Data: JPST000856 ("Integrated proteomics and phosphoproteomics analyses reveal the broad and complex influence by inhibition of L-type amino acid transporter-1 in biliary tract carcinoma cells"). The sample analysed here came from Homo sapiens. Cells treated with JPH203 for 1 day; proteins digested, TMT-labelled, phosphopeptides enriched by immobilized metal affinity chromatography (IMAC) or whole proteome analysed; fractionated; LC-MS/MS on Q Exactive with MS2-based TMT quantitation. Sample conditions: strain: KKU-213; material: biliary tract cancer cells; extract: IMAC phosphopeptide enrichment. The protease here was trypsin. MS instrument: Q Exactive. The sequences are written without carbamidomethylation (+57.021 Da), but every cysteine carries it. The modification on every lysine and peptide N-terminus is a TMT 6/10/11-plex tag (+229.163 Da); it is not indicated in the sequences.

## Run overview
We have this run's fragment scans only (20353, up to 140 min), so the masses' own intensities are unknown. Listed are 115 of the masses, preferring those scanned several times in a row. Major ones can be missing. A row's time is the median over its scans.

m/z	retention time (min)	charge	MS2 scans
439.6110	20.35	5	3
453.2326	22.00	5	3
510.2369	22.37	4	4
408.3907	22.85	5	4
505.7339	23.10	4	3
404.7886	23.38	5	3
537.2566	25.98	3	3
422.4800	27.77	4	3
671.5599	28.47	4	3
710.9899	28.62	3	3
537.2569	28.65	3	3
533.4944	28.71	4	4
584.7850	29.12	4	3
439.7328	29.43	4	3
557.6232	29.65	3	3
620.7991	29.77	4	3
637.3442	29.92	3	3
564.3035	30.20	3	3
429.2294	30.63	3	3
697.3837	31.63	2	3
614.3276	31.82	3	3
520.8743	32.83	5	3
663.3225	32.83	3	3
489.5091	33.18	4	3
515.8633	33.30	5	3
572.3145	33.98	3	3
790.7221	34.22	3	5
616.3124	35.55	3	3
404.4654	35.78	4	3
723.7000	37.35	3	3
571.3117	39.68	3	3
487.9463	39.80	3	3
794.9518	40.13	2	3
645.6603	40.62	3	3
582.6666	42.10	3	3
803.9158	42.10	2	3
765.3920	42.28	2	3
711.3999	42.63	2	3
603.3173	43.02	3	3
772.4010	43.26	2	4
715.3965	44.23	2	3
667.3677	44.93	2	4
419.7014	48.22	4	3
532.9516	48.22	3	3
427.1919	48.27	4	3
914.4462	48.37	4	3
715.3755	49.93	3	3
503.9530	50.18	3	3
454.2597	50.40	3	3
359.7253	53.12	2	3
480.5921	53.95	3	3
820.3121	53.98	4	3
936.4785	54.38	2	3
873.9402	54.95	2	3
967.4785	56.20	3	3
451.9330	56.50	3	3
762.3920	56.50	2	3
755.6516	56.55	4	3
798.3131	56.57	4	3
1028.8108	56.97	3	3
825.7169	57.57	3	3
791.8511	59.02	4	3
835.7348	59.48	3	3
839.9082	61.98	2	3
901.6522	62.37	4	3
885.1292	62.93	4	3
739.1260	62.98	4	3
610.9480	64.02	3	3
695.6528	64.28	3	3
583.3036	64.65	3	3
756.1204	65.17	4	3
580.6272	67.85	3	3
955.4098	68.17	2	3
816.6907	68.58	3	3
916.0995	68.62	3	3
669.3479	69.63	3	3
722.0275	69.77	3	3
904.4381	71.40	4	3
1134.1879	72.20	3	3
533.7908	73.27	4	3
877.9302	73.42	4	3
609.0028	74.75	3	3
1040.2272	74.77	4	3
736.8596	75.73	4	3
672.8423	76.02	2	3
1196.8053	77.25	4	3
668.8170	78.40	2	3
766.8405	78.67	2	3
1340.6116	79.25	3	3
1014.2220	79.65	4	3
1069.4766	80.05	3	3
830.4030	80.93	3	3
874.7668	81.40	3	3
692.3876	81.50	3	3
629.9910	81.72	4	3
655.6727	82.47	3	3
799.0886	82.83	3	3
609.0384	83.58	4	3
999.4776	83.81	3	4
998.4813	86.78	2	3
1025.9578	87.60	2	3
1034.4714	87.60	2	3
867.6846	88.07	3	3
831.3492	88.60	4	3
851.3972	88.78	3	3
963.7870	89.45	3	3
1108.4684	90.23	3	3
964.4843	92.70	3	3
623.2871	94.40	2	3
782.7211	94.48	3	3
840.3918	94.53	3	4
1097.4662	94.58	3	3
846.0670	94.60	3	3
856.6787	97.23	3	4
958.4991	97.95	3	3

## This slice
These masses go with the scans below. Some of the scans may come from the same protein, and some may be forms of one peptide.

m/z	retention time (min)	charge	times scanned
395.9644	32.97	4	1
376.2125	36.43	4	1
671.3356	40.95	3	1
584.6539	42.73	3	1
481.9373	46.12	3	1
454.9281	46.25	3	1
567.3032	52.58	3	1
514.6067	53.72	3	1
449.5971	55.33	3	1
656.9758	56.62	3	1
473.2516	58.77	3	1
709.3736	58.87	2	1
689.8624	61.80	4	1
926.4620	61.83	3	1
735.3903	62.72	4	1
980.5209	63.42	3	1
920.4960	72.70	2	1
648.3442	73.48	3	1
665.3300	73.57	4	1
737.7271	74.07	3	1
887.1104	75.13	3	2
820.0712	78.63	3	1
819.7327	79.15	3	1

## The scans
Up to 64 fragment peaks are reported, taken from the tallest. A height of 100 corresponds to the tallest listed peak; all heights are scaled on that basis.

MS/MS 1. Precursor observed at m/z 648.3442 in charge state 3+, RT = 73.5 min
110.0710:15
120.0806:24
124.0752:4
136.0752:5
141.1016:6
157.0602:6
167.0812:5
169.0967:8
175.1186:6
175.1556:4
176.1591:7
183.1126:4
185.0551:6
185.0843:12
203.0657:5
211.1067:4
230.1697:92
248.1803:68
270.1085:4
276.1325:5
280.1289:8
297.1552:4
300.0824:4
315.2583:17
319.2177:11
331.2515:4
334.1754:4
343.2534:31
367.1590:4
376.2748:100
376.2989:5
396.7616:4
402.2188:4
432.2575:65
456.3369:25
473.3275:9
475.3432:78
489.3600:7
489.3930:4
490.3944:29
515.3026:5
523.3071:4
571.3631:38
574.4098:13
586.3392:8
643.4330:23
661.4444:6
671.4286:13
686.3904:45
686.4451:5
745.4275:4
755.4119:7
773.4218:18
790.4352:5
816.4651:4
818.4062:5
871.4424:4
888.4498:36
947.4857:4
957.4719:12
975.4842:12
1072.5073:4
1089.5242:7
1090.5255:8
Interpretation: IIDDSDSNLS[Phospho]VVK (toss-up, 50%) or ILDDSDSNLS[Phospho]VVK (toss-up, 50%)
Mass alone cannot separate the I and L versions.
Fragment matches for the leading candidate: 376.2748 (y1+), 230.1697 (intact tag), 475.3432 (y2+), 686.3904 (b4+), 571.3631 (b3+), 888.4498 (b6+), 343.2534 (b1+), 456.3369 (b2+), 643.4330 (y4-H3PO4+), 773.4218 (b5+), 315.2583 (a1+), 574.4098 (y3+), 975.4842 (b7+), 957.4719 (b7-H2O+), 1090.5255 (b8+ M+1), 1089.5242 (b8+), 755.4119 (b5-H2O+), 185.0551 (internal DS-H2O), 203.0657 (internal DS), 947.4857 (a7+), 745.4275 (a5+)

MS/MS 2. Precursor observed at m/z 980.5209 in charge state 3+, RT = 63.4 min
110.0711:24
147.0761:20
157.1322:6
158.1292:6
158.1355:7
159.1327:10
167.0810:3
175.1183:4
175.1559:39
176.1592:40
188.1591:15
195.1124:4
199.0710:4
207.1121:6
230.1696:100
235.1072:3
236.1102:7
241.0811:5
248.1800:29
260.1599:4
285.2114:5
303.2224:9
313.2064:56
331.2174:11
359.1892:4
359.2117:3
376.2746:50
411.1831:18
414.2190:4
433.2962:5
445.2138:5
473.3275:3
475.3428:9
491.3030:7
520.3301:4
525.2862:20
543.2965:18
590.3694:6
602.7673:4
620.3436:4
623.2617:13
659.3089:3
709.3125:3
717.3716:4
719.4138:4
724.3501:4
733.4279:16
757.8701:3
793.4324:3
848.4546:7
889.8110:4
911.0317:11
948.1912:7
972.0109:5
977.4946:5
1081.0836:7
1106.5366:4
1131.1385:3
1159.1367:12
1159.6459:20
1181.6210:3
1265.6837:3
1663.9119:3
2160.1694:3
Interpretation: T[Phospho]PN[Deamidated]GPNIDKKEEDLEDK (very likely, 90%)
Fragment matches: 230.1696 (intact tag), 376.2746 (y1+), 525.2862 (b3-H3PO4+), 1159.6459 (y14++ M+1), 411.1831 (b1+), 733.4279 (y4+), 623.2617 (b3+), 1159.1367 (y14++), 911.0317 (y9++), 491.3030 (y2+), 848.4546 (y5+), 977.4946 (y6+), 620.3436 (y3+), 1106.5366 (y7+)

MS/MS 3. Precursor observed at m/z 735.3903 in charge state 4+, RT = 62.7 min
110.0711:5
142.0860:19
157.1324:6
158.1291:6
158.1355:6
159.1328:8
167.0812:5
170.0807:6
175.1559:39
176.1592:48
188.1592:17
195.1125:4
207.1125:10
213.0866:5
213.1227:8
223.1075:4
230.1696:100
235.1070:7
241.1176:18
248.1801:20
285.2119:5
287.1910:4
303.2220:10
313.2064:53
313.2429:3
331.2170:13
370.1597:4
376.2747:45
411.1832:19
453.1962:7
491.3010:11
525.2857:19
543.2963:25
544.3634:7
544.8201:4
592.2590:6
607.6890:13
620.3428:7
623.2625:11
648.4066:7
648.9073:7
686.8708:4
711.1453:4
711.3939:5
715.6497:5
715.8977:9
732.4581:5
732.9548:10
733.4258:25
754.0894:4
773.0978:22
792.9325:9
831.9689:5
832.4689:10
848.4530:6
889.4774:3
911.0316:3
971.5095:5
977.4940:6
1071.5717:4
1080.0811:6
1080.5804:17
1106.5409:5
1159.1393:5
Against scan 2, the neutral mass is about 1.01 Da lighter. Recurring here: that scan's y2+, y3+, y4+, y5+, y6+, y7+, y9++ and y14++.
Interpretation: T[Phospho]PNGPNIDKKEEDLEDK (very likely, 90%)
Fragment matches: 230.1696 (intact tag), 376.2747 (y1+), 733.4258 (y4+), 773.0978 (y14+++), 411.1832 (b1+), 607.6890 (y9+++), 491.3010 (y2+), 620.3428 (y3+), 848.4530 (y5+), 977.4940 (y6+), 1106.5409 (y7+), 1159.1393 (y14++), 754.0894 (y13+++), 911.0316 (y9++)

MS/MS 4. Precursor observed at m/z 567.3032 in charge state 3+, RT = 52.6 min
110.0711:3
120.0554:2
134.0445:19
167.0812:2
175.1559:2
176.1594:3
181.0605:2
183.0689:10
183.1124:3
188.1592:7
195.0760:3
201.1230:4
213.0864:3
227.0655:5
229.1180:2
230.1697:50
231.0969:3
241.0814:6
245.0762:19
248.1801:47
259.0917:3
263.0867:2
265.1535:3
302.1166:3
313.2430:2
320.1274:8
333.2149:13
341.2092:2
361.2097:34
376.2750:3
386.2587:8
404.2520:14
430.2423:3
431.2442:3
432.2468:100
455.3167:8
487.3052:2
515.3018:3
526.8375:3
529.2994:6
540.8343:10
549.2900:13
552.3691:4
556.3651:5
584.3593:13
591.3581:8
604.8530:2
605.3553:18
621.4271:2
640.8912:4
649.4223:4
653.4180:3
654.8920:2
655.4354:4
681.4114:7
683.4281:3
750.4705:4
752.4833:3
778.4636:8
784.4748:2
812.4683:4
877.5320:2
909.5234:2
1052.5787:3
Interpretation: MAPPPKEVEED (near certain, 99%)
Fragment matches: 432.2468 (b2+), 230.1697 (intact tag), 361.2097 (b1+), 134.0445 (y1+), 245.0762 (y2-H2O+), 605.3553 (b7++), 404.2520 (a2+), 584.3593 (internal PKE), 333.2149 (a1+), 540.8343 (b6++), 778.4636 (internal PPPKE), 455.3167 (internal PK), 681.4114 (internal PPKE), 529.2994 (b3+), 241.0814 (internal EE-H2O), 201.1230 (internal EV-CO), 552.3691 (internal PPK), 649.4223 (internal PPPK), 812.4683 (internal PKEVE), 259.0917 (internal EE), 683.4281 (internal PKEV), 231.0969 (internal EE-CO), 487.3052 (internal KE), 654.8920 (b8++), 909.5234 (internal PPKEVE), 229.1180 (internal EV), 263.0867 (y2+), 877.5320 (internal PPPKEV)

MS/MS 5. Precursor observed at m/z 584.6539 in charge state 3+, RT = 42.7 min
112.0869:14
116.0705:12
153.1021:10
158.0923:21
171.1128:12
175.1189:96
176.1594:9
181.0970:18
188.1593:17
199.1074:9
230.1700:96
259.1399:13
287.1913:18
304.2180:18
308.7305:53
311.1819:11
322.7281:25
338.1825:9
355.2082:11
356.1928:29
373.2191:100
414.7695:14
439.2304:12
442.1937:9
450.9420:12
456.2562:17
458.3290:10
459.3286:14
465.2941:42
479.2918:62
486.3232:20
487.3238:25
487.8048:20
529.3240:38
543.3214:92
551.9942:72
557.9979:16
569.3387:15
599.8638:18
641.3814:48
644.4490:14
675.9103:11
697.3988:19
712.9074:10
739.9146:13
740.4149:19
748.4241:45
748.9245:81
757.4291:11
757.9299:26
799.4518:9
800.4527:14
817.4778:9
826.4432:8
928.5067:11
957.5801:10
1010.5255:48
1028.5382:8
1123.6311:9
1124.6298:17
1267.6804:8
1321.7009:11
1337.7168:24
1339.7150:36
Interpretation: GKPSEQLT[Phospho]PTR (near certain, 99%)
Fragment matches: 373.2191 (y3+), 175.1189 (y1+), 230.1700 (intact tag), 543.3214 (b6++), 551.9942 (precursor-H3PO4+++), 479.2918 (b5++), 641.3814 (b8-H3PO4++), 1010.5255 (y9-H3PO4+), 356.1928 (y3-NH3+), 322.7281 (b2++), 158.0923 (y1-NH3+), 697.3988 (y6-H3PO4+), 599.8638 (b7++), 287.1913 (b1+), 181.0970 (internal PT-H2O), 456.2562 (y4-H3PO4+), 569.3387 (y5-H3PO4+), 644.4490 (b2+), 414.7695 (b4++), 112.0869 (imm(R-NH3)), 259.1399 (y2-NH3+), 171.1128 (internal PT-CO), 355.2082 (y3-H2O+), 957.5801 (b5+), 442.1937 (internal PSEQ), 199.1074 (internal PT), 826.4432 (y7-H3PO4+)

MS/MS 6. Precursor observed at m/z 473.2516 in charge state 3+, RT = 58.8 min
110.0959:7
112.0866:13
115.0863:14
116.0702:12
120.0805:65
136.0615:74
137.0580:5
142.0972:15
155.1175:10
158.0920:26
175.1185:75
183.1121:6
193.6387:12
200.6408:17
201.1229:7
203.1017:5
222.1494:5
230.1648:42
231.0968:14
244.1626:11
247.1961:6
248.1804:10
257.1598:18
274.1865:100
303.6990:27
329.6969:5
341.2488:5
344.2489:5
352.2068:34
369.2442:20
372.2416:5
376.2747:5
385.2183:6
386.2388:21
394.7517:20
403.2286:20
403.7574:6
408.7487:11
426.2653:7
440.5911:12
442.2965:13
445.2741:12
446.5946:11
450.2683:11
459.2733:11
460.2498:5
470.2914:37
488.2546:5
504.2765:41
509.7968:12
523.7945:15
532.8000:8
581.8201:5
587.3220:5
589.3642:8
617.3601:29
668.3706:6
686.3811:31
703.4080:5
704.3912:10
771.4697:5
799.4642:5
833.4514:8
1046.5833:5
Interpretation: RTFS[Phospho]LTEVR (near certain, 98%)
Fragment matches: 274.1865 (y2+), 175.1185 (y1+), 120.0805 (imm(F)), 504.2765 (y4+), 470.2914 (b2-NH3+), 352.2068 (b4-H3PO4++), 686.3811 (y6-H3PO4+), 617.3601 (y5+), 158.0920 (y1-NH3+), 403.2286 (y3+), 257.1598 (y2-NH3+), 523.7945 (b7-H3PO4++), 231.0968 (internal TE), 112.0866 (imm(R-NH3)), 440.5911 (precursor-H3PO4+++), 193.6387 (b1++), 244.1626 (b2++), 408.7487 (b5-H3PO4++), 459.2733 (b6-H3PO4++), 833.4514 (y7-H3PO4+), 385.2183 (y3-H2O+), 703.4080 (b4-H3PO4+), 203.1017 (internal TE-CO), 1046.5833 (b7-H3PO4+)

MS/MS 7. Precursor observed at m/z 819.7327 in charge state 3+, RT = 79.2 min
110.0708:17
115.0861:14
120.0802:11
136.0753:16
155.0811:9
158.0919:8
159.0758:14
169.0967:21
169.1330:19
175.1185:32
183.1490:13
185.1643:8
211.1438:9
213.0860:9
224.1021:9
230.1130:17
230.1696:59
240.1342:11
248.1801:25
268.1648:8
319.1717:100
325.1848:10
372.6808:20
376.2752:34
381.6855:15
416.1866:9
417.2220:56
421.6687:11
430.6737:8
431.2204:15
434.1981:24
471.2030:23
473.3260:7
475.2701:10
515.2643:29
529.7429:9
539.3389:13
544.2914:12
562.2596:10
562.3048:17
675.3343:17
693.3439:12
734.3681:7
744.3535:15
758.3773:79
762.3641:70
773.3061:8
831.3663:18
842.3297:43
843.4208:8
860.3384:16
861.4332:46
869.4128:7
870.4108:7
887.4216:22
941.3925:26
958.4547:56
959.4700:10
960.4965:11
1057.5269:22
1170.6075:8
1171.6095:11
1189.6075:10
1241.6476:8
Interpretation: STGSMS[Phospho]VVSAALVAEPVQN[Deamidated]GSR (very likely, 90%)
Fragment matches: 319.1717 (y3+), 758.3773 (y7+), 762.3641 (b6-H3PO4+), 230.1696 (intact tag), 958.4547 (y9+), 861.4332 (b7-H3PO4+), 842.3297 (b6-H2O+), 175.1185 (y1+), 941.3925 (b7-H2O+), 434.1981 (y4+), 887.4216 (y8+), 1057.5269 (y10+), 230.1130 (internal SAA), 675.3343 (b5-H2O+), 562.3048 (b4+), 860.3384 (b6+), 159.0758 (internal TG), 693.3439 (b5+), 544.2914 (b4-H2O+), 1171.6095 (y11+ M+1), 960.4965 (b8-H3PO4+), 475.2701 (b3+), 325.1848 (internal PVQ), 562.2596 (y5+), 1189.6075 (b11-H3PO4+), 416.1866 (y4-H2O+), 1170.6075 (y11+), 1241.6476 (y12+), 158.0919 (y1-NH3+), 870.4108 (y8-H2O+ M+1), 869.4128 (y8-H2O+)

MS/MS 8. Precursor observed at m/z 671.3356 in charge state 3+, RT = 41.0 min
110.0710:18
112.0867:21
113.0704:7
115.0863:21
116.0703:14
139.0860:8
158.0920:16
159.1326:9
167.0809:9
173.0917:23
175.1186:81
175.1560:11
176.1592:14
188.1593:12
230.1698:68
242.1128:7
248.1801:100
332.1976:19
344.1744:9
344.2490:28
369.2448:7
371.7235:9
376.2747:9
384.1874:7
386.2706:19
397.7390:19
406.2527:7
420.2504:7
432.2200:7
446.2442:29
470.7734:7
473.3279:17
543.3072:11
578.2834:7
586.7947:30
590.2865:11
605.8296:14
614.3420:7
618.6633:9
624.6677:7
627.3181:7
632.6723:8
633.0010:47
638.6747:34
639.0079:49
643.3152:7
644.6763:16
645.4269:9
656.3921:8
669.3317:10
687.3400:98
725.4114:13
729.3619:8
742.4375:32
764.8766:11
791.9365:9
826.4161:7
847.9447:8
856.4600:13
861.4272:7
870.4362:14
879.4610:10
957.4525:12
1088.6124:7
Interpretation: RSSLS[Phospho]PTMRPGTGAER (near certain, 98%)
Fragment matches: 687.3400 (y7+), 175.1186 (y1+), 230.1698 (intact tag), 639.0079 (precursor-H3PO4+++ M+1), 638.6747 (precursor-H3PO4+++), 742.4375 (b5-H3PO4+), 586.7947 (y11++), 112.0867 (imm(R-NH3)), 386.2706 (b1+), 158.0920 (y1-NH3+), 957.4525 (y9-NH3+), 590.2865 (y6+), 764.8766 (y15-H3PO4++), 543.3072 (b3-NH3+), 669.3317 (y7-H2O+), 344.1744 (y7++), 371.7235 (b5-H3PO4++), 656.3921 (b4-NH3+), 470.7734 (b7-H3PO4++), 826.4161 (y8-NH3+), 432.2200 (y4+), 614.3420 (b9-H3PO4++), 578.2834 (y11-NH3++), 420.2504 (b6-H3PO4++), 384.1874 (internal PGTGA)

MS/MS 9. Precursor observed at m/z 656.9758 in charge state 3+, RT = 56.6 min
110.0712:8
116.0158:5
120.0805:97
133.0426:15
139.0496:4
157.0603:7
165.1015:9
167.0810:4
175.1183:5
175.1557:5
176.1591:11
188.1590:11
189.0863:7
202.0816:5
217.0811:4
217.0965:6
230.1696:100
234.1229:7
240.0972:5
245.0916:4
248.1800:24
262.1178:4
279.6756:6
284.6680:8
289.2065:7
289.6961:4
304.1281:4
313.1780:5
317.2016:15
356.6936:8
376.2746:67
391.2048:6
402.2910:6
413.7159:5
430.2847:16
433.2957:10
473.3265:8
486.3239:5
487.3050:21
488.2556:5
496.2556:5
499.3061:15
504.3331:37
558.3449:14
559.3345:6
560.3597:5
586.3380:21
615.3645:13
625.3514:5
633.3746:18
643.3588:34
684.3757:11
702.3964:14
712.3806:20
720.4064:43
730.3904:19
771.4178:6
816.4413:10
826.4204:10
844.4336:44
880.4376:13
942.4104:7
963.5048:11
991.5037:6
Interpretation: SLS[Phospho]SGSNFCSEQK (likely, 70%) or SLSS[Phospho]GSNFCSEQK (long shot, 20%) or SLSSGS[Phospho]NFCSEQK (long shot, 5%)
These differ only in where the modification sits.
Fragment matches for the leading candidate: 230.1696 (intact tag), 120.0805 (imm(F)), 376.2746 (y1+), 844.4336 (b7-H3PO4+), 720.4064 (y4+), 504.3331 (y2+), 643.3588 (b5-H3PO4+), 586.3380 (b4-H3PO4+), 487.3050 (y2-NH3+), 730.3904 (b6-H3PO4+), 633.3746 (y3+), 430.2847 (b2+), 133.0426 (imm(C(cam))), 317.2016 (b1+), 499.3061 (b3-H3PO4+), 702.3964 (y4-H2O+), 615.3645 (y3-H2O+), 880.4376 (y5+), 942.4104 (b7+), 289.2065 (a1+), 234.1229 (internal NF-CO), 189.0863 (internal SE-CO), 402.2910 (a2+), 991.5037 (b8-H3PO4+), 202.0816 (internal SN), 486.3239 (y2-H2O+), 262.1178 (internal NF), 217.0811 (internal SE)

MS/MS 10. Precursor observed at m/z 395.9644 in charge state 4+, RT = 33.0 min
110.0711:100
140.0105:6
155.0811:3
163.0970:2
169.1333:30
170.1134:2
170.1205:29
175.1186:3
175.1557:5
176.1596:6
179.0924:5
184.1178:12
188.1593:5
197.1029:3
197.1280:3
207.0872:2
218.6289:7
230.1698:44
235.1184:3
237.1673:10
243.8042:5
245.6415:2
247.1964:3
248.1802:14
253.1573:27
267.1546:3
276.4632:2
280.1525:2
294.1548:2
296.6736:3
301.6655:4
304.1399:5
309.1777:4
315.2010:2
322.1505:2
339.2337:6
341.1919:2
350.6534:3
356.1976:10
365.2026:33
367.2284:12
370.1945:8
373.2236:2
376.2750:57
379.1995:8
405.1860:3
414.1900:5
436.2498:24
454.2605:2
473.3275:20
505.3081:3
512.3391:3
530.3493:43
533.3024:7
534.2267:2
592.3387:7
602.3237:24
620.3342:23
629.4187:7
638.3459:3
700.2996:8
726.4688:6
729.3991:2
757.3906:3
Interpretation: HS[Phospho]PSHPVGPK (near certain, 99%)
Fragment matches: 110.0711 (imm(H)), 376.2750 (y1+), 230.1698 (intact tag), 530.3493 (y3+), 169.1333 (internal PV-CO), 436.2498 (b2-H3PO4+), 620.3342 (b4-H3PO4+), 473.3275 (y2+), 184.1178 (b1++), 367.2284 (b1+), 237.1673 (y2++), 700.2996 (b4-H2O+), 379.1995 (b5-H3PO4++), 533.3024 (b3-H3PO4+), 218.6289 (b2-H3PO4++), 629.4187 (y4+), 339.2337 (a1+), 726.4688 (y5+), 304.1399 (internal PSH-H2O), 155.0811 (internal GP), 197.1280 (internal PV), 512.3391 (y3-H2O+), 350.6534 (b4-H2O++), 267.1546 (b3-H3PO4++), 757.3906 (b5-H3PO4+), 235.1184 (internal HP), 322.1505 (internal PSH), 534.2267 (b2+)

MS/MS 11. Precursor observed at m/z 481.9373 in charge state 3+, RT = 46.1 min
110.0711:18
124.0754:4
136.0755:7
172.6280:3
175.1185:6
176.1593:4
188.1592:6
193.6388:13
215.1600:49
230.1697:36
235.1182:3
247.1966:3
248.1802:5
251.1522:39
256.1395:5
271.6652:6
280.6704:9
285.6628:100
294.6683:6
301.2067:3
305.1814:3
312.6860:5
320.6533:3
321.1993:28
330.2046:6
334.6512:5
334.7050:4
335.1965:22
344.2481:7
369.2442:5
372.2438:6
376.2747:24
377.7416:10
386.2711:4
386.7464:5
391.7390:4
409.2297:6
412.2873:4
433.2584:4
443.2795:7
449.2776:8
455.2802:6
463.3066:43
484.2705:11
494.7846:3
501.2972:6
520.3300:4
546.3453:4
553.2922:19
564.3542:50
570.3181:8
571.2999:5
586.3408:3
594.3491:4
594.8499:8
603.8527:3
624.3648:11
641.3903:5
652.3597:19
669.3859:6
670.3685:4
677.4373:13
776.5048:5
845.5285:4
Interpretation: RDS[Phospho]VLTSK (near certain, 99%)
Fragment matches: 285.6628 (b3-H3PO4++), 564.3542 (y3+), 463.3066 (y2+), 251.1522 (b2++), 230.1697 (intact tag), 376.2747 (y1+), 335.1965 (b4-H3PO4++), 677.4373 (y4+), 193.6388 (b1++), 484.2705 (b2-NH3+), 449.2776 (precursor-H3PO4+++), 570.3181 (b3-H3PO4+), 501.2972 (b2+), 669.3859 (b4-H3PO4+), 776.5048 (y5+), 334.6512 (b3++), 546.3453 (y3-H2O+), 845.5285 (y6-H3PO4+), 391.7390 (b5-H3PO4++), 386.2711 (b1+)

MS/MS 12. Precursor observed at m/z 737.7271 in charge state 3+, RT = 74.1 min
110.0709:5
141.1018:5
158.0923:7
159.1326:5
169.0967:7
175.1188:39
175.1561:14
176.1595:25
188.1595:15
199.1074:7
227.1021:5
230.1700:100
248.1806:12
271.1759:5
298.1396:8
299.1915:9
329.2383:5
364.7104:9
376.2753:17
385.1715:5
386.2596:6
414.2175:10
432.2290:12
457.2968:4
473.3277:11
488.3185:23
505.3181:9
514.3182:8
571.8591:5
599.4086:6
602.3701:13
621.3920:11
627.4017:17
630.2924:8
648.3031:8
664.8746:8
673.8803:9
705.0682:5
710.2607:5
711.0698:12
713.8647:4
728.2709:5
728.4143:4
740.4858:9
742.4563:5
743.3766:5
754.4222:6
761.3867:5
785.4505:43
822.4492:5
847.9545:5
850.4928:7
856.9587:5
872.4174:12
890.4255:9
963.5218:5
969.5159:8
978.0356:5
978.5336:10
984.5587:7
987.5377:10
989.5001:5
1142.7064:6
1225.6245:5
Interpretation: S[Phospho]DSELEVKPAESLLR (toss-up, 55%) or SDS[Phospho]ELEVKPAESLLR (toss-up, 45%)
These differ only in where the modification sits.
Fragment matches for the leading candidate: 230.1700 (intact tag), 785.4505 (y7+), 175.1188 (y1+), 488.3185 (y4+), 872.4174 (b6-H3PO4+), 621.3920 (y9++), 414.2175 (b2-H3PO4+), 630.2924 (b4-H3PO4+), 298.1396 (internal PAE), 664.8746 (b8-H3PO4++), 850.4928 (y13++), 158.0923 (y1-NH3+), 1142.7064 (y8+), 271.1759 (y2-NH3+), 742.4563 (y11++), 385.1715 (internal PAES), 743.3766 (b5-H3PO4+), 705.0682 (precursor-H3PO4+++), 571.8591 (y8++), 856.9587 (b12-H3PO4++), 710.2607 (b4-H2O+), 728.2709 (b4+), 713.8647 (b8++)

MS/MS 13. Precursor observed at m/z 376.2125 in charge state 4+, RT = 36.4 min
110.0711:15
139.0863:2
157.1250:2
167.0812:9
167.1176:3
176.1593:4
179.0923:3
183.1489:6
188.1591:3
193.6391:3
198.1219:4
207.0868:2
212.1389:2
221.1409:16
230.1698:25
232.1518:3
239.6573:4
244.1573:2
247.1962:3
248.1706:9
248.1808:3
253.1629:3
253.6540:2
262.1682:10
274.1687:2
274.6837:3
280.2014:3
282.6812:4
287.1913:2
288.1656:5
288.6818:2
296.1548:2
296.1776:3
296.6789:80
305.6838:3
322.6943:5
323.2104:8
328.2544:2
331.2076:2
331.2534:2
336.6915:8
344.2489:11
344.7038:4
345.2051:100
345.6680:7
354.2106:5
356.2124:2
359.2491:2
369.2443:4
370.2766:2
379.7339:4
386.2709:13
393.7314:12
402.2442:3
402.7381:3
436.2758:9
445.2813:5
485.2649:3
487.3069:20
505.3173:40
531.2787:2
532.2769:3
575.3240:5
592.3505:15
Interpretation: RHS[Phospho]PPIEK (near certain, 99%)
Fragment matches: 345.2051 (b4-H3PO4++), 296.6789 (b3-H3PO4++), 505.3173 (y2+), 230.1698 (intact tag), 487.3069 (y2-H2O+), 110.0711 (imm(H)), 592.3505 (b3-H3PO4+), 386.2709 (b1+), 393.7314 (b5-H3PO4++), 262.1682 (b2++), 345.6680 (b3++), 253.1629 (y2++), 193.6391 (b1++), 244.1573 (y2-H2O++), 359.2491 (y1-NH3+), 253.6540 (b2-NH3++)

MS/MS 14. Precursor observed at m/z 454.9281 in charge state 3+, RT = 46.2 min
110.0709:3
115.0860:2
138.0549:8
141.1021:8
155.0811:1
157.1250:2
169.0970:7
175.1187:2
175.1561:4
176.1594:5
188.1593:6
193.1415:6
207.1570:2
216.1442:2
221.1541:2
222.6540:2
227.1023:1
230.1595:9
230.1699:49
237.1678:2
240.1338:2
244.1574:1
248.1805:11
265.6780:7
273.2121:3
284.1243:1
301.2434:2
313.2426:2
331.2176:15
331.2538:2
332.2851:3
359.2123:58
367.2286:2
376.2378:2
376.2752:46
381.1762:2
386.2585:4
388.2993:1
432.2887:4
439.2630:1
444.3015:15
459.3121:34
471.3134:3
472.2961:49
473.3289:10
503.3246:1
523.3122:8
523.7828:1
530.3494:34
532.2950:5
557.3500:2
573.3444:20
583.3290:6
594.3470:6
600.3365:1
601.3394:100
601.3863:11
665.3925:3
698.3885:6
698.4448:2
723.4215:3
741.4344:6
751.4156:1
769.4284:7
Interpretation: EIEPAAM[Oxidation]K (near certain, 99%)
Fragment matches: 601.3394 (b3+), 359.2123 (b1+), 230.1699 (intact tag), 472.2961 (b2+), 376.2752 (y1+), 530.3494 (y3-CH4SO+), 459.3121 (y2-CH4SO+), 573.3444 (a3+), 444.3015 (a2+), 331.2176 (a1+), 601.3863 (y4-CH4SO+), 523.3122 (y2+), 141.1021 (internal PA-CO), 169.0970 (internal PA), 769.4284 (b5+), 698.3885 (b4+), 594.3470 (y3+), 741.4344 (a5+), 583.3290 (b3-H2O+), 240.1338 (internal PAA), 227.1023 (internal EP), 751.4156 (b5-H2O+)

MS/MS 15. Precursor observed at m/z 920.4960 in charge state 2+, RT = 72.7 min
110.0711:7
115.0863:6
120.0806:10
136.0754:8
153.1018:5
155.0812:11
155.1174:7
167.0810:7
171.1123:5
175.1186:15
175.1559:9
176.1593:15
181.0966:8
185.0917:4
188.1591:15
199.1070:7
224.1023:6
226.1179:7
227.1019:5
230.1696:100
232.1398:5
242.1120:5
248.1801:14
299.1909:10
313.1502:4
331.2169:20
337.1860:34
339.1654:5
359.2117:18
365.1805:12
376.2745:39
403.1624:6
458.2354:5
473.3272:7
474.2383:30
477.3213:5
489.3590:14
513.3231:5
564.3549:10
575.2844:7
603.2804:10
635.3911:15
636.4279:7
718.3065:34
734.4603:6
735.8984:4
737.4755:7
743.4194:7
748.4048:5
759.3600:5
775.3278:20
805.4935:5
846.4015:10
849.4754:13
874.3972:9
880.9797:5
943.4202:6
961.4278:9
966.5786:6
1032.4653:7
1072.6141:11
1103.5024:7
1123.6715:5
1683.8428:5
Interpretation: EDEDGVSAATFLK (near certain, 99%)
Fragment matches: 230.1696 (intact tag), 376.2745 (y1+), 718.3065 (b4+), 474.2383 (b2+), 775.3278 (b5+), 331.2169 (a1+), 359.2117 (b1+), 489.3590 (y2+), 120.0806 (imm(F)), 846.4015 (a6+), 603.2804 (b3+), 961.4278 (b7+), 874.3972 (b6+), 1103.5024 (b9+), 575.2844 (a3+), 737.4755 (y4+), 636.4279 (y3+), 1032.4653 (b8+), 966.5786 (y7+), 943.4202 (b7-H2O+)

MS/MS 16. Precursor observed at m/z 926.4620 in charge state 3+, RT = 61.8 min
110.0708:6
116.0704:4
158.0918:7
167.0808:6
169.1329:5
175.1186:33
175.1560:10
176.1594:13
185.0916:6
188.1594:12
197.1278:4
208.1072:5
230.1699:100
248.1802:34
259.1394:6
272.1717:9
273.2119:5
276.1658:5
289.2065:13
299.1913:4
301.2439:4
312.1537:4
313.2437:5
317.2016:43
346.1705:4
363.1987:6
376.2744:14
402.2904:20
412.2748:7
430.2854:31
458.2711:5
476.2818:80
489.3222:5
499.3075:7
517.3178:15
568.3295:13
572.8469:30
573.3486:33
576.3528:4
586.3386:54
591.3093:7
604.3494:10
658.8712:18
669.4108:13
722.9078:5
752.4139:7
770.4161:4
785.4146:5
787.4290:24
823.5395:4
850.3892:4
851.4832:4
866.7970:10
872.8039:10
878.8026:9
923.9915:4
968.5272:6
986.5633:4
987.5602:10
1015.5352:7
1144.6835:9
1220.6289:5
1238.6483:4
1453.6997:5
Interpretation: SISS[Phospho]PSVSSETM[Oxidation]DKPVDLSTR (toss-up, 55%) or SISSPS[Phospho]VSSETM[Oxidation]DKPVDLSTR (long shot, 35%) or SISSPSVS[Phospho]SETM[Oxidation]DKPVDLSTR (long shot, 5%)
These differ only in where the modification sits.
Fragment matches for the leading candidate: 230.1699 (intact tag), 476.2818 (y4+), 586.3386 (b4-H3PO4+), 317.2016 (b1+), 175.1186 (y1+), 573.3486 (y8++ M+1), 430.2854 (b2+), 572.8469 (y8++), 787.4290 (y7+), 402.2904 (a2+), 517.3178 (b3+), 289.2065 (a1+), 669.4108 (internal DKPV), 1144.6835 (y8+), 158.0918 (y1-NH3+), 412.2748 (b2-H2O+), 591.3093 (y5+), 499.3075 (b3-H2O+), 259.1394 (y2-NH3+), 185.0916 (internal PS), 363.1987 (y3+), 167.0808 (internal PS-H2O), 276.1658 (y2+), 489.3222 (a3+), 169.1329 (internal PV-CO), 458.2711 (y4-H2O+), 346.1705 (y3-NH3+), 312.1537 (internal PVD), 197.1278 (internal PV), 850.3892 (b6-H2O+), 770.4161 (b6-H3PO4+)

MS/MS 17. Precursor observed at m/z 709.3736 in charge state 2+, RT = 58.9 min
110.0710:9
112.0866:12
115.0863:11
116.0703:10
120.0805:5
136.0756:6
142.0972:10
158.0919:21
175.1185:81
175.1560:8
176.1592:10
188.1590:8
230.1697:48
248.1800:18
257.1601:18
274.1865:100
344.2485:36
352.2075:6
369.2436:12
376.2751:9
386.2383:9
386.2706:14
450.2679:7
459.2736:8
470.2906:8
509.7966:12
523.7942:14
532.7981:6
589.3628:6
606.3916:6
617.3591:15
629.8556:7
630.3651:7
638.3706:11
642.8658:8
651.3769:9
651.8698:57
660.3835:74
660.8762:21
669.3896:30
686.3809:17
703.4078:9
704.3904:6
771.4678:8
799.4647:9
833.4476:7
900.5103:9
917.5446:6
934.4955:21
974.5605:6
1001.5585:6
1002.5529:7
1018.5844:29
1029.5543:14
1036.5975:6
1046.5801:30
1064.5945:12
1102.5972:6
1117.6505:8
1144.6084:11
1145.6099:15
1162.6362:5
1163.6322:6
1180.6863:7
Same neutral mass as scan 6, in a different charge state and at about the same time. The peaks in common include that scan's y1+, y2+ and y5+.
Interpretation: RTFS[Phospho]LTEVR (very likely, 90%) or RTFSLT[Phospho]EVR (long shot, 5%)
These differ only in where the modification sits.
Fragment matches for the leading candidate: 274.1865 (y2+), 175.1185 (y1+), 660.3835 (precursor-H3PO4++), 230.1697 (intact tag), 1046.5801 (b7-H3PO4+), 158.0919 (y1-NH3+), 934.4955 (y8-H3PO4+), 257.1601 (y2-NH3+), 686.3809 (y6-H3PO4+), 617.3591 (y5+), 386.2706 (b1+), 523.7942 (b7-H3PO4++), 112.0866 (imm(R-NH3)), 703.4078 (b4-H3PO4+), 470.2906 (b2-NH3+), 459.2736 (b6-H3PO4++), 833.4476 (y7-H3PO4+), 606.3916 (a3+), 352.2075 (b4-H3PO4++), 917.5446 (b6-H3PO4+), 120.0805 (imm(F))

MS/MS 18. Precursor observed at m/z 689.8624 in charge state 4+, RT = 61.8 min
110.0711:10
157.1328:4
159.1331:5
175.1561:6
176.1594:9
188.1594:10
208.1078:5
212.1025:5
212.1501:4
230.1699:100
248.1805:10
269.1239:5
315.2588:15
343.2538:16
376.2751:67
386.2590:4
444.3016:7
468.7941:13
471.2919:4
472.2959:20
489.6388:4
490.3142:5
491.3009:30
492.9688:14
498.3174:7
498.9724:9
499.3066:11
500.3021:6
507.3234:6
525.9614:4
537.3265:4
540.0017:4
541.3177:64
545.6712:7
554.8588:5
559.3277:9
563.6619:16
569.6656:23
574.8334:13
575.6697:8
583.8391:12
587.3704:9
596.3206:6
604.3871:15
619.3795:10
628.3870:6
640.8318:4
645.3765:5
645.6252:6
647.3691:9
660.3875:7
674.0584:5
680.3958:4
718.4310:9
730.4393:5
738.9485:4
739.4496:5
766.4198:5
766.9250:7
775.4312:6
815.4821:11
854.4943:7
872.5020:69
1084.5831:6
Interpretation: IES[Phospho]PKLERT[Phospho]PN[Deamidated]GPNIDK (very likely, 85%)
Fragment matches: 230.1699 (intact tag), 872.5020 (y6+), 376.2751 (y1+), 541.3177 (b3-H3PO4+), 491.3009 (y2+), 472.2959 (b2+), 343.2538 (b1+), 604.3871 (y3+), 315.2588 (a1+), 815.4821 (y5+), 619.3795 (b7-H3PO4++), 718.4310 (y4+), 854.4943 (y6-H2O+), 498.3174 (b5-H3PO4++), 444.3016 (a2+), 1084.5831 (y8+), 212.1025 (internal PN), 269.1239 (internal GPN), 554.8588 (b6-H3PO4++)

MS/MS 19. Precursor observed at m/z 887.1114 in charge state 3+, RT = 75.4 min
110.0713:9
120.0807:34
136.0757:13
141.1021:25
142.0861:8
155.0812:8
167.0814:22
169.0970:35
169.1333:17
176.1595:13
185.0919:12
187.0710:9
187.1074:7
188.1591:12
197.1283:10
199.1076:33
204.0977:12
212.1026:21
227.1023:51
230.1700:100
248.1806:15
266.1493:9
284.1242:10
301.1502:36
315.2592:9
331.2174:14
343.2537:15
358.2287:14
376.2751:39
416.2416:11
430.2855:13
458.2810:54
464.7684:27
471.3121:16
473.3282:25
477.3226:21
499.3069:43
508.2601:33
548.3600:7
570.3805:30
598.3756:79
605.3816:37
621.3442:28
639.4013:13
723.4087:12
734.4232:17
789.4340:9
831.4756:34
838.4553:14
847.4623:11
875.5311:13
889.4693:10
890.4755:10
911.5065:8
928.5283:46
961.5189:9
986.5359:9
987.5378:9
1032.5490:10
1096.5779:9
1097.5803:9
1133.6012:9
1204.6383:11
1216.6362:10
Interpretation: TVS[Phospho]VPSEGQFPEYPPEGATK picked at isotope +1 (very likely, 95%)
Fragment matches: 230.1700 (intact tag), 598.3756 (b4-H3PO4+), 928.5283 (y7+), 499.3069 (b3-H3PO4+), 376.2751 (y1+), 605.3816 (y4+), 831.4756 (y6+), 120.0807 (imm(F)), 464.7684 (y7++), 477.3226 (y2+), 734.4232 (y5+), 331.2174 (b1+), 136.0757 (imm(Y)), 430.2855 (b2+), 416.2416 (y6++), 284.1242 (internal PEG), 1096.5779 (b9-H3PO4+), 1097.5803 (b9-H3PO4+ M+1), 911.5065 (b7-H3PO4+), 548.3600 (y3+)

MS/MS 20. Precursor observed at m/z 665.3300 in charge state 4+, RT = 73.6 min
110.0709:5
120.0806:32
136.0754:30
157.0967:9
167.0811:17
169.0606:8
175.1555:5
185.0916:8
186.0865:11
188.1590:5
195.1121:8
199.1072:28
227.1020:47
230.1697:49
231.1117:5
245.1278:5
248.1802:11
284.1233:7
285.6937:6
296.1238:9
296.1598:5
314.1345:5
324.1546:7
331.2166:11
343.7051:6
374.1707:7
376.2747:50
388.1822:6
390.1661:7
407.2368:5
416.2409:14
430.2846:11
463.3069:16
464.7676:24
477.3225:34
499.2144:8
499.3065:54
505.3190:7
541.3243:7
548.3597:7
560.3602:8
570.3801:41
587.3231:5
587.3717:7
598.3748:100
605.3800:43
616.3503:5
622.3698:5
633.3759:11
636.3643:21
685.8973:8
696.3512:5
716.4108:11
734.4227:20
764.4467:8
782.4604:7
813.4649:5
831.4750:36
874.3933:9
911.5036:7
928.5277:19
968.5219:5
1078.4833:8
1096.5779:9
Interpretation: TVS[Phospho]VPSEGQFPEYPPEGATK (near certain, 99%)
Fragment matches: 598.3748 (b4-H3PO4+), 499.3065 (b3-H3PO4+), 376.2747 (y1+), 230.1697 (intact tag), 227.1020 (internal PE), 605.3800 (y4+), 831.4750 (y6+), 477.3225 (y2+), 120.0806 (imm(F)), 136.0754 (imm(Y)), 199.1072 (internal PE-CO), 464.7676 (y7++), 734.4227 (y5+), 928.5277 (y7+), 167.0811 (internal PS-H2O), 416.2409 (y6++), 716.4108 (y5-H2O+), 430.2846 (b2+), 331.2166 (b1+), 186.0865 (internal GQ), 1096.5779 (b9-H3PO4+), 296.1238 (internal PSE-H2O), 157.0967 (internal PS-CO), 195.1121 (internal PP), 185.0916 (internal PS), 499.2144 (internal PSEGQ), 284.1233 (internal PEG), 782.4604 (b6-H3PO4+), 324.1546 (internal PPE), 587.3717 (y4-H2O+), 548.3597 (y3+), 390.1661 (internal PEY), 374.1707 (internal FPE), 911.5036 (b7-H3PO4+), 245.1278 (internal FP), 314.1345 (internal PSE), 696.3512 (b4+), 813.4649 (y6-H2O+), 407.2368 (y6-H2O++), 968.5219 (b8-H3PO4+)

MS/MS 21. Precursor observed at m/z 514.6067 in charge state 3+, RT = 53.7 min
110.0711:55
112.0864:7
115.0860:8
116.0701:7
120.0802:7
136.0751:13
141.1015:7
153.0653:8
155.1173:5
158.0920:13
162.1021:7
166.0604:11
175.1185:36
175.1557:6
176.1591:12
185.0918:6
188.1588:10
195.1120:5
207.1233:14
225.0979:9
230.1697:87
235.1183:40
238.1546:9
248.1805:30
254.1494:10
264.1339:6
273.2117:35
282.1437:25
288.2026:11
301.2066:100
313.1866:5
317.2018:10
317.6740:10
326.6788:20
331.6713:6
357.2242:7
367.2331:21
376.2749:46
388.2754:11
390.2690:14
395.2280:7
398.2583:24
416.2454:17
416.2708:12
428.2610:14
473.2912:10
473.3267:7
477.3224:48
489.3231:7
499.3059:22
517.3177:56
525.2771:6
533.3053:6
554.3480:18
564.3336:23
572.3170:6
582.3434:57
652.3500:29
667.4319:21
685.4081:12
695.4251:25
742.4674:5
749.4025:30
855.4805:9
Interpretation: APPSLPHSAS[Phospho]LR (very likely, 90%) or APPSLPHS[Phospho]ASLR (long shot, 10%)
These differ only in where the modification sits.
Fragment matches for the leading candidate: 301.2066 (b1+), 230.1697 (intact tag), 582.3434 (b4+), 110.0711 (imm(H)), 175.1185 (y1+), 273.2117 (a1+), 749.4025 (y7-H3PO4+), 652.3500 (y6-H3PO4+), 282.1437 (internal PPS), 695.4251 (b5+), 398.2583 (b2+), 564.3336 (b4-H2O+), 667.4319 (a5+), 326.6788 (y6-H3PO4++), 554.3480 (a4+), 428.2610 (y4-H3PO4+), 158.0920 (y1-NH3+), 288.2026 (y2+), 112.0864 (imm(R-NH3)), 395.2280 (internal PPSL), 357.2242 (y3-H3PO4+), 264.1339 (internal PPS-H2O), 572.3170 (y11-H3PO4++)

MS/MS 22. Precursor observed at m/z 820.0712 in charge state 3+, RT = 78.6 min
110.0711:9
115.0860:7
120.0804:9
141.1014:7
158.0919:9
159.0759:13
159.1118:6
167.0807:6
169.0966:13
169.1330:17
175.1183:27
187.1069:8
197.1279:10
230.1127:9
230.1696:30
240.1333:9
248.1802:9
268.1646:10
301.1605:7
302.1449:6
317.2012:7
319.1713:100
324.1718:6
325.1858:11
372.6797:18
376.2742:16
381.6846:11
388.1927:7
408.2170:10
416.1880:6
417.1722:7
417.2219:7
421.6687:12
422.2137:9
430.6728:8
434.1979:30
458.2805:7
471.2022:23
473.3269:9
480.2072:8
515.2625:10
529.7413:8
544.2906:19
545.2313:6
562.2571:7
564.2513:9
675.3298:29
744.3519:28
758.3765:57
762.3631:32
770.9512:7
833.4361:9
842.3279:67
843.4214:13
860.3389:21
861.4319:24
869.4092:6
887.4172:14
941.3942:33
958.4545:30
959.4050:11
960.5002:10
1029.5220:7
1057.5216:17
Interpretation: STGS[Phospho]MSVVSAALVAEPVQN[Deamidated]GSR picked at isotope +1 (very likely, 90%)
Fragment matches: 319.1713 (y3+), 842.3279 (b6-H2O+), 758.3765 (y7+), 941.3942 (b7-H2O+), 762.3631 (b6-H3PO4+), 434.1979 (y4+), 230.1696 (intact tag), 958.4545 (y9+), 675.3298 (b5-H3PO4+), 175.1183 (y1+), 861.4319 (b7-H3PO4+), 860.3389 (b6+), 544.2906 (b4-H3PO4+), 1057.5216 (y10+), 169.1330 (internal PV-CO), 887.4172 (y8+), 169.0966 (internal SV-H2O), 159.0759 (internal TG), 325.1858 (internal PVQ), 959.4050 (b7+), 960.5002 (b8-H3PO4+), 197.1279 (internal PV), 230.1127 (internal SAA), 158.0919 (y1-NH3+), 187.1069 (internal SV), 301.1605 (y3-H2O+), 417.1722 (y4-NH3+), 562.2571 (y5+), 317.2012 (b1+), 302.1449 (y3-NH3+), 545.2313 (y5-NH3+), 416.1880 (y4-H2O+), 869.4092 (y8-H2O+), 159.1118 (internal SV-CO)

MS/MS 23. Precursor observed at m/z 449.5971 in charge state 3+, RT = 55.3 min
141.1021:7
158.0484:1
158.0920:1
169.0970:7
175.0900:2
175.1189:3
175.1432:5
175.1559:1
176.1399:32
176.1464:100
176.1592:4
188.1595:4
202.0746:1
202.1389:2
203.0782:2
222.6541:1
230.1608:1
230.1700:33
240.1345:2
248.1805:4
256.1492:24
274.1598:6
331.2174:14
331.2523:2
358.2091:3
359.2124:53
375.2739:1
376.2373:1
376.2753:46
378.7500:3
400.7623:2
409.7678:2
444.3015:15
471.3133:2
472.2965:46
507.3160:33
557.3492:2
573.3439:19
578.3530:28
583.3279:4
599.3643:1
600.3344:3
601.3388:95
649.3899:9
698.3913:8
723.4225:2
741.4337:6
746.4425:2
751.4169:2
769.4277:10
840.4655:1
Relative to scan 14, the neutral mass is about 15.99 Da lighter. Recurring here: scan 14's b1+, b2+, b3+, b4+, b5+ and y1+. Moved by the same mass: that scan's y2+ to 507.3160, y3+ to 578.3530.
Interpretation: EIEPAAMK (near certain, 99%)
Fragment matches: 601.3388 (b3+), 359.2124 (b1+), 472.2965 (b2+), 376.2753 (y1+), 507.3160 (y2+), 230.1700 (intact tag), 578.3530 (y3+), 573.3439 (a3+), 444.3015 (a2+), 331.2174 (a1+), 769.4277 (b5+), 649.3899 (y4+), 698.3913 (b4+), 141.1021 (internal PA-CO), 169.0970 (internal PA), 741.4337 (a5+), 583.3279 (b3-H2O+), 240.1345 (internal PAA), 751.4169 (b5-H2O+), 746.4425 (y5+), 840.4655 (b6+)

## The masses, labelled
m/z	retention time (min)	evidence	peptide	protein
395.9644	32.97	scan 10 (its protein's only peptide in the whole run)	HS[Phospho]PSHPVGPK	TNRC6B (rests on one peptide)
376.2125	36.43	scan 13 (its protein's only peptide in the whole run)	RHS[Phospho]PPIEK	DCP1B (rests on one peptide)
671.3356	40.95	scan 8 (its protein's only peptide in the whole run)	RSSLS[Phospho]PTMRPGTGAER	PRPF40A (or a close relative) (rests on one peptide)
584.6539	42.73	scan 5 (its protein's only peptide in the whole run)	GKPSEQLT[Phospho]PTR	GSE1 (rests on one peptide)
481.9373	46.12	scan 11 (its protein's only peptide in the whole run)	RDS[Phospho]VLTSK	DNAJC8 (rests on one peptide)
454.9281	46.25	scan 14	EIEPAAM[Oxidation]K	NCL
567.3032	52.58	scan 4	MAPPPKEVEED	NCL
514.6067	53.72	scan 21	APPSLPHSAS[Phospho]LR (site uncertain)	RASAL2 (or a close relative)
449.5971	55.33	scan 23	EIEPAAMK	NCL
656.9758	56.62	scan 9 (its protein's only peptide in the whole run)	SLS[Phospho]SGSNFCSEQK (site uncertain)	MBD4 (rests on one peptide)
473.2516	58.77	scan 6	RTFS[Phospho]LTEVR	KIF4A
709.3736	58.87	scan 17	RTFS[Phospho]LTEVR (site uncertain)	KIF4A
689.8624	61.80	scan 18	IES[Phospho]PKLERT[Phospho]PN[Deamidated]GPNIDK	HSPH1
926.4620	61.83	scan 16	SISS[Phospho]PSVSSETM[Oxidation]DKPVDLSTR (site uncertain)	RANBP2
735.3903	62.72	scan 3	T[Phospho]PNGPNIDKKEEDLEDK	HSPH1
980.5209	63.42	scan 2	T[Phospho]PN[Deamidated]GPNIDKKEEDLEDK	HSPH1
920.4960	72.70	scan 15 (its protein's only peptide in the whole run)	EDEDGVSAATFLK	EIF3CL (or a close relative) (rests on one peptide)
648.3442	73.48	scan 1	IIDDSDSNLS[Phospho]VVK (I or L uncertain)	RANBP2 (or a close relative)
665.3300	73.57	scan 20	TVS[Phospho]VPSEGQFPEYPPEGATK	RASAL2
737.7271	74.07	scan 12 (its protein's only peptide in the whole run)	S[Phospho]DSELEVKPAESLLR (site uncertain)	LPIN2 (rests on one peptide)
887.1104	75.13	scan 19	TVS[Phospho]VPSEGQFPEYPPEGATK picked at isotope +1	RASAL2
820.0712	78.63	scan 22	STGS[Phospho]MSVVSAALVAEPVQN[Deamidated]GSR picked at isotope +1	RASAL2 (or a close relative)
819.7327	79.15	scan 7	STGSMS[Phospho]VVSAALVAEPVQN[Deamidated]GSR	RASAL2 (or a close relative)

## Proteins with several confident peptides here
- Scans 1 and 16: 2 peptides of E3 SUMO-protein ligase RanBP2 (RANBP2, P49792). These scans cover residues 721-733 and 2802-2822 of its 3224 residues. 1 of the peptides could also come from a close relative.
- Scans 2, 3 and 18: 2 peptides of Heat shock protein 105 kDa (HSPH1, Q92598). These scans cover residues 807-831 of its 858 residues.
- Scans 4, 14 and 23: 2 peptides of Nucleolin (NCL, P19338). These scans cover residues 17-27 and 169-176 of its 710 residues.
- Scans 7, 19, 20, 21 and 22: 3 peptides of Isoform 2 of Ras GTPase-activating protein nGAP (RASAL2, Q9UJF2-2). These scans cover residues 132-151 and 1025-1058 of its 1280 residues. 2 of the peptides could also come from a close relative.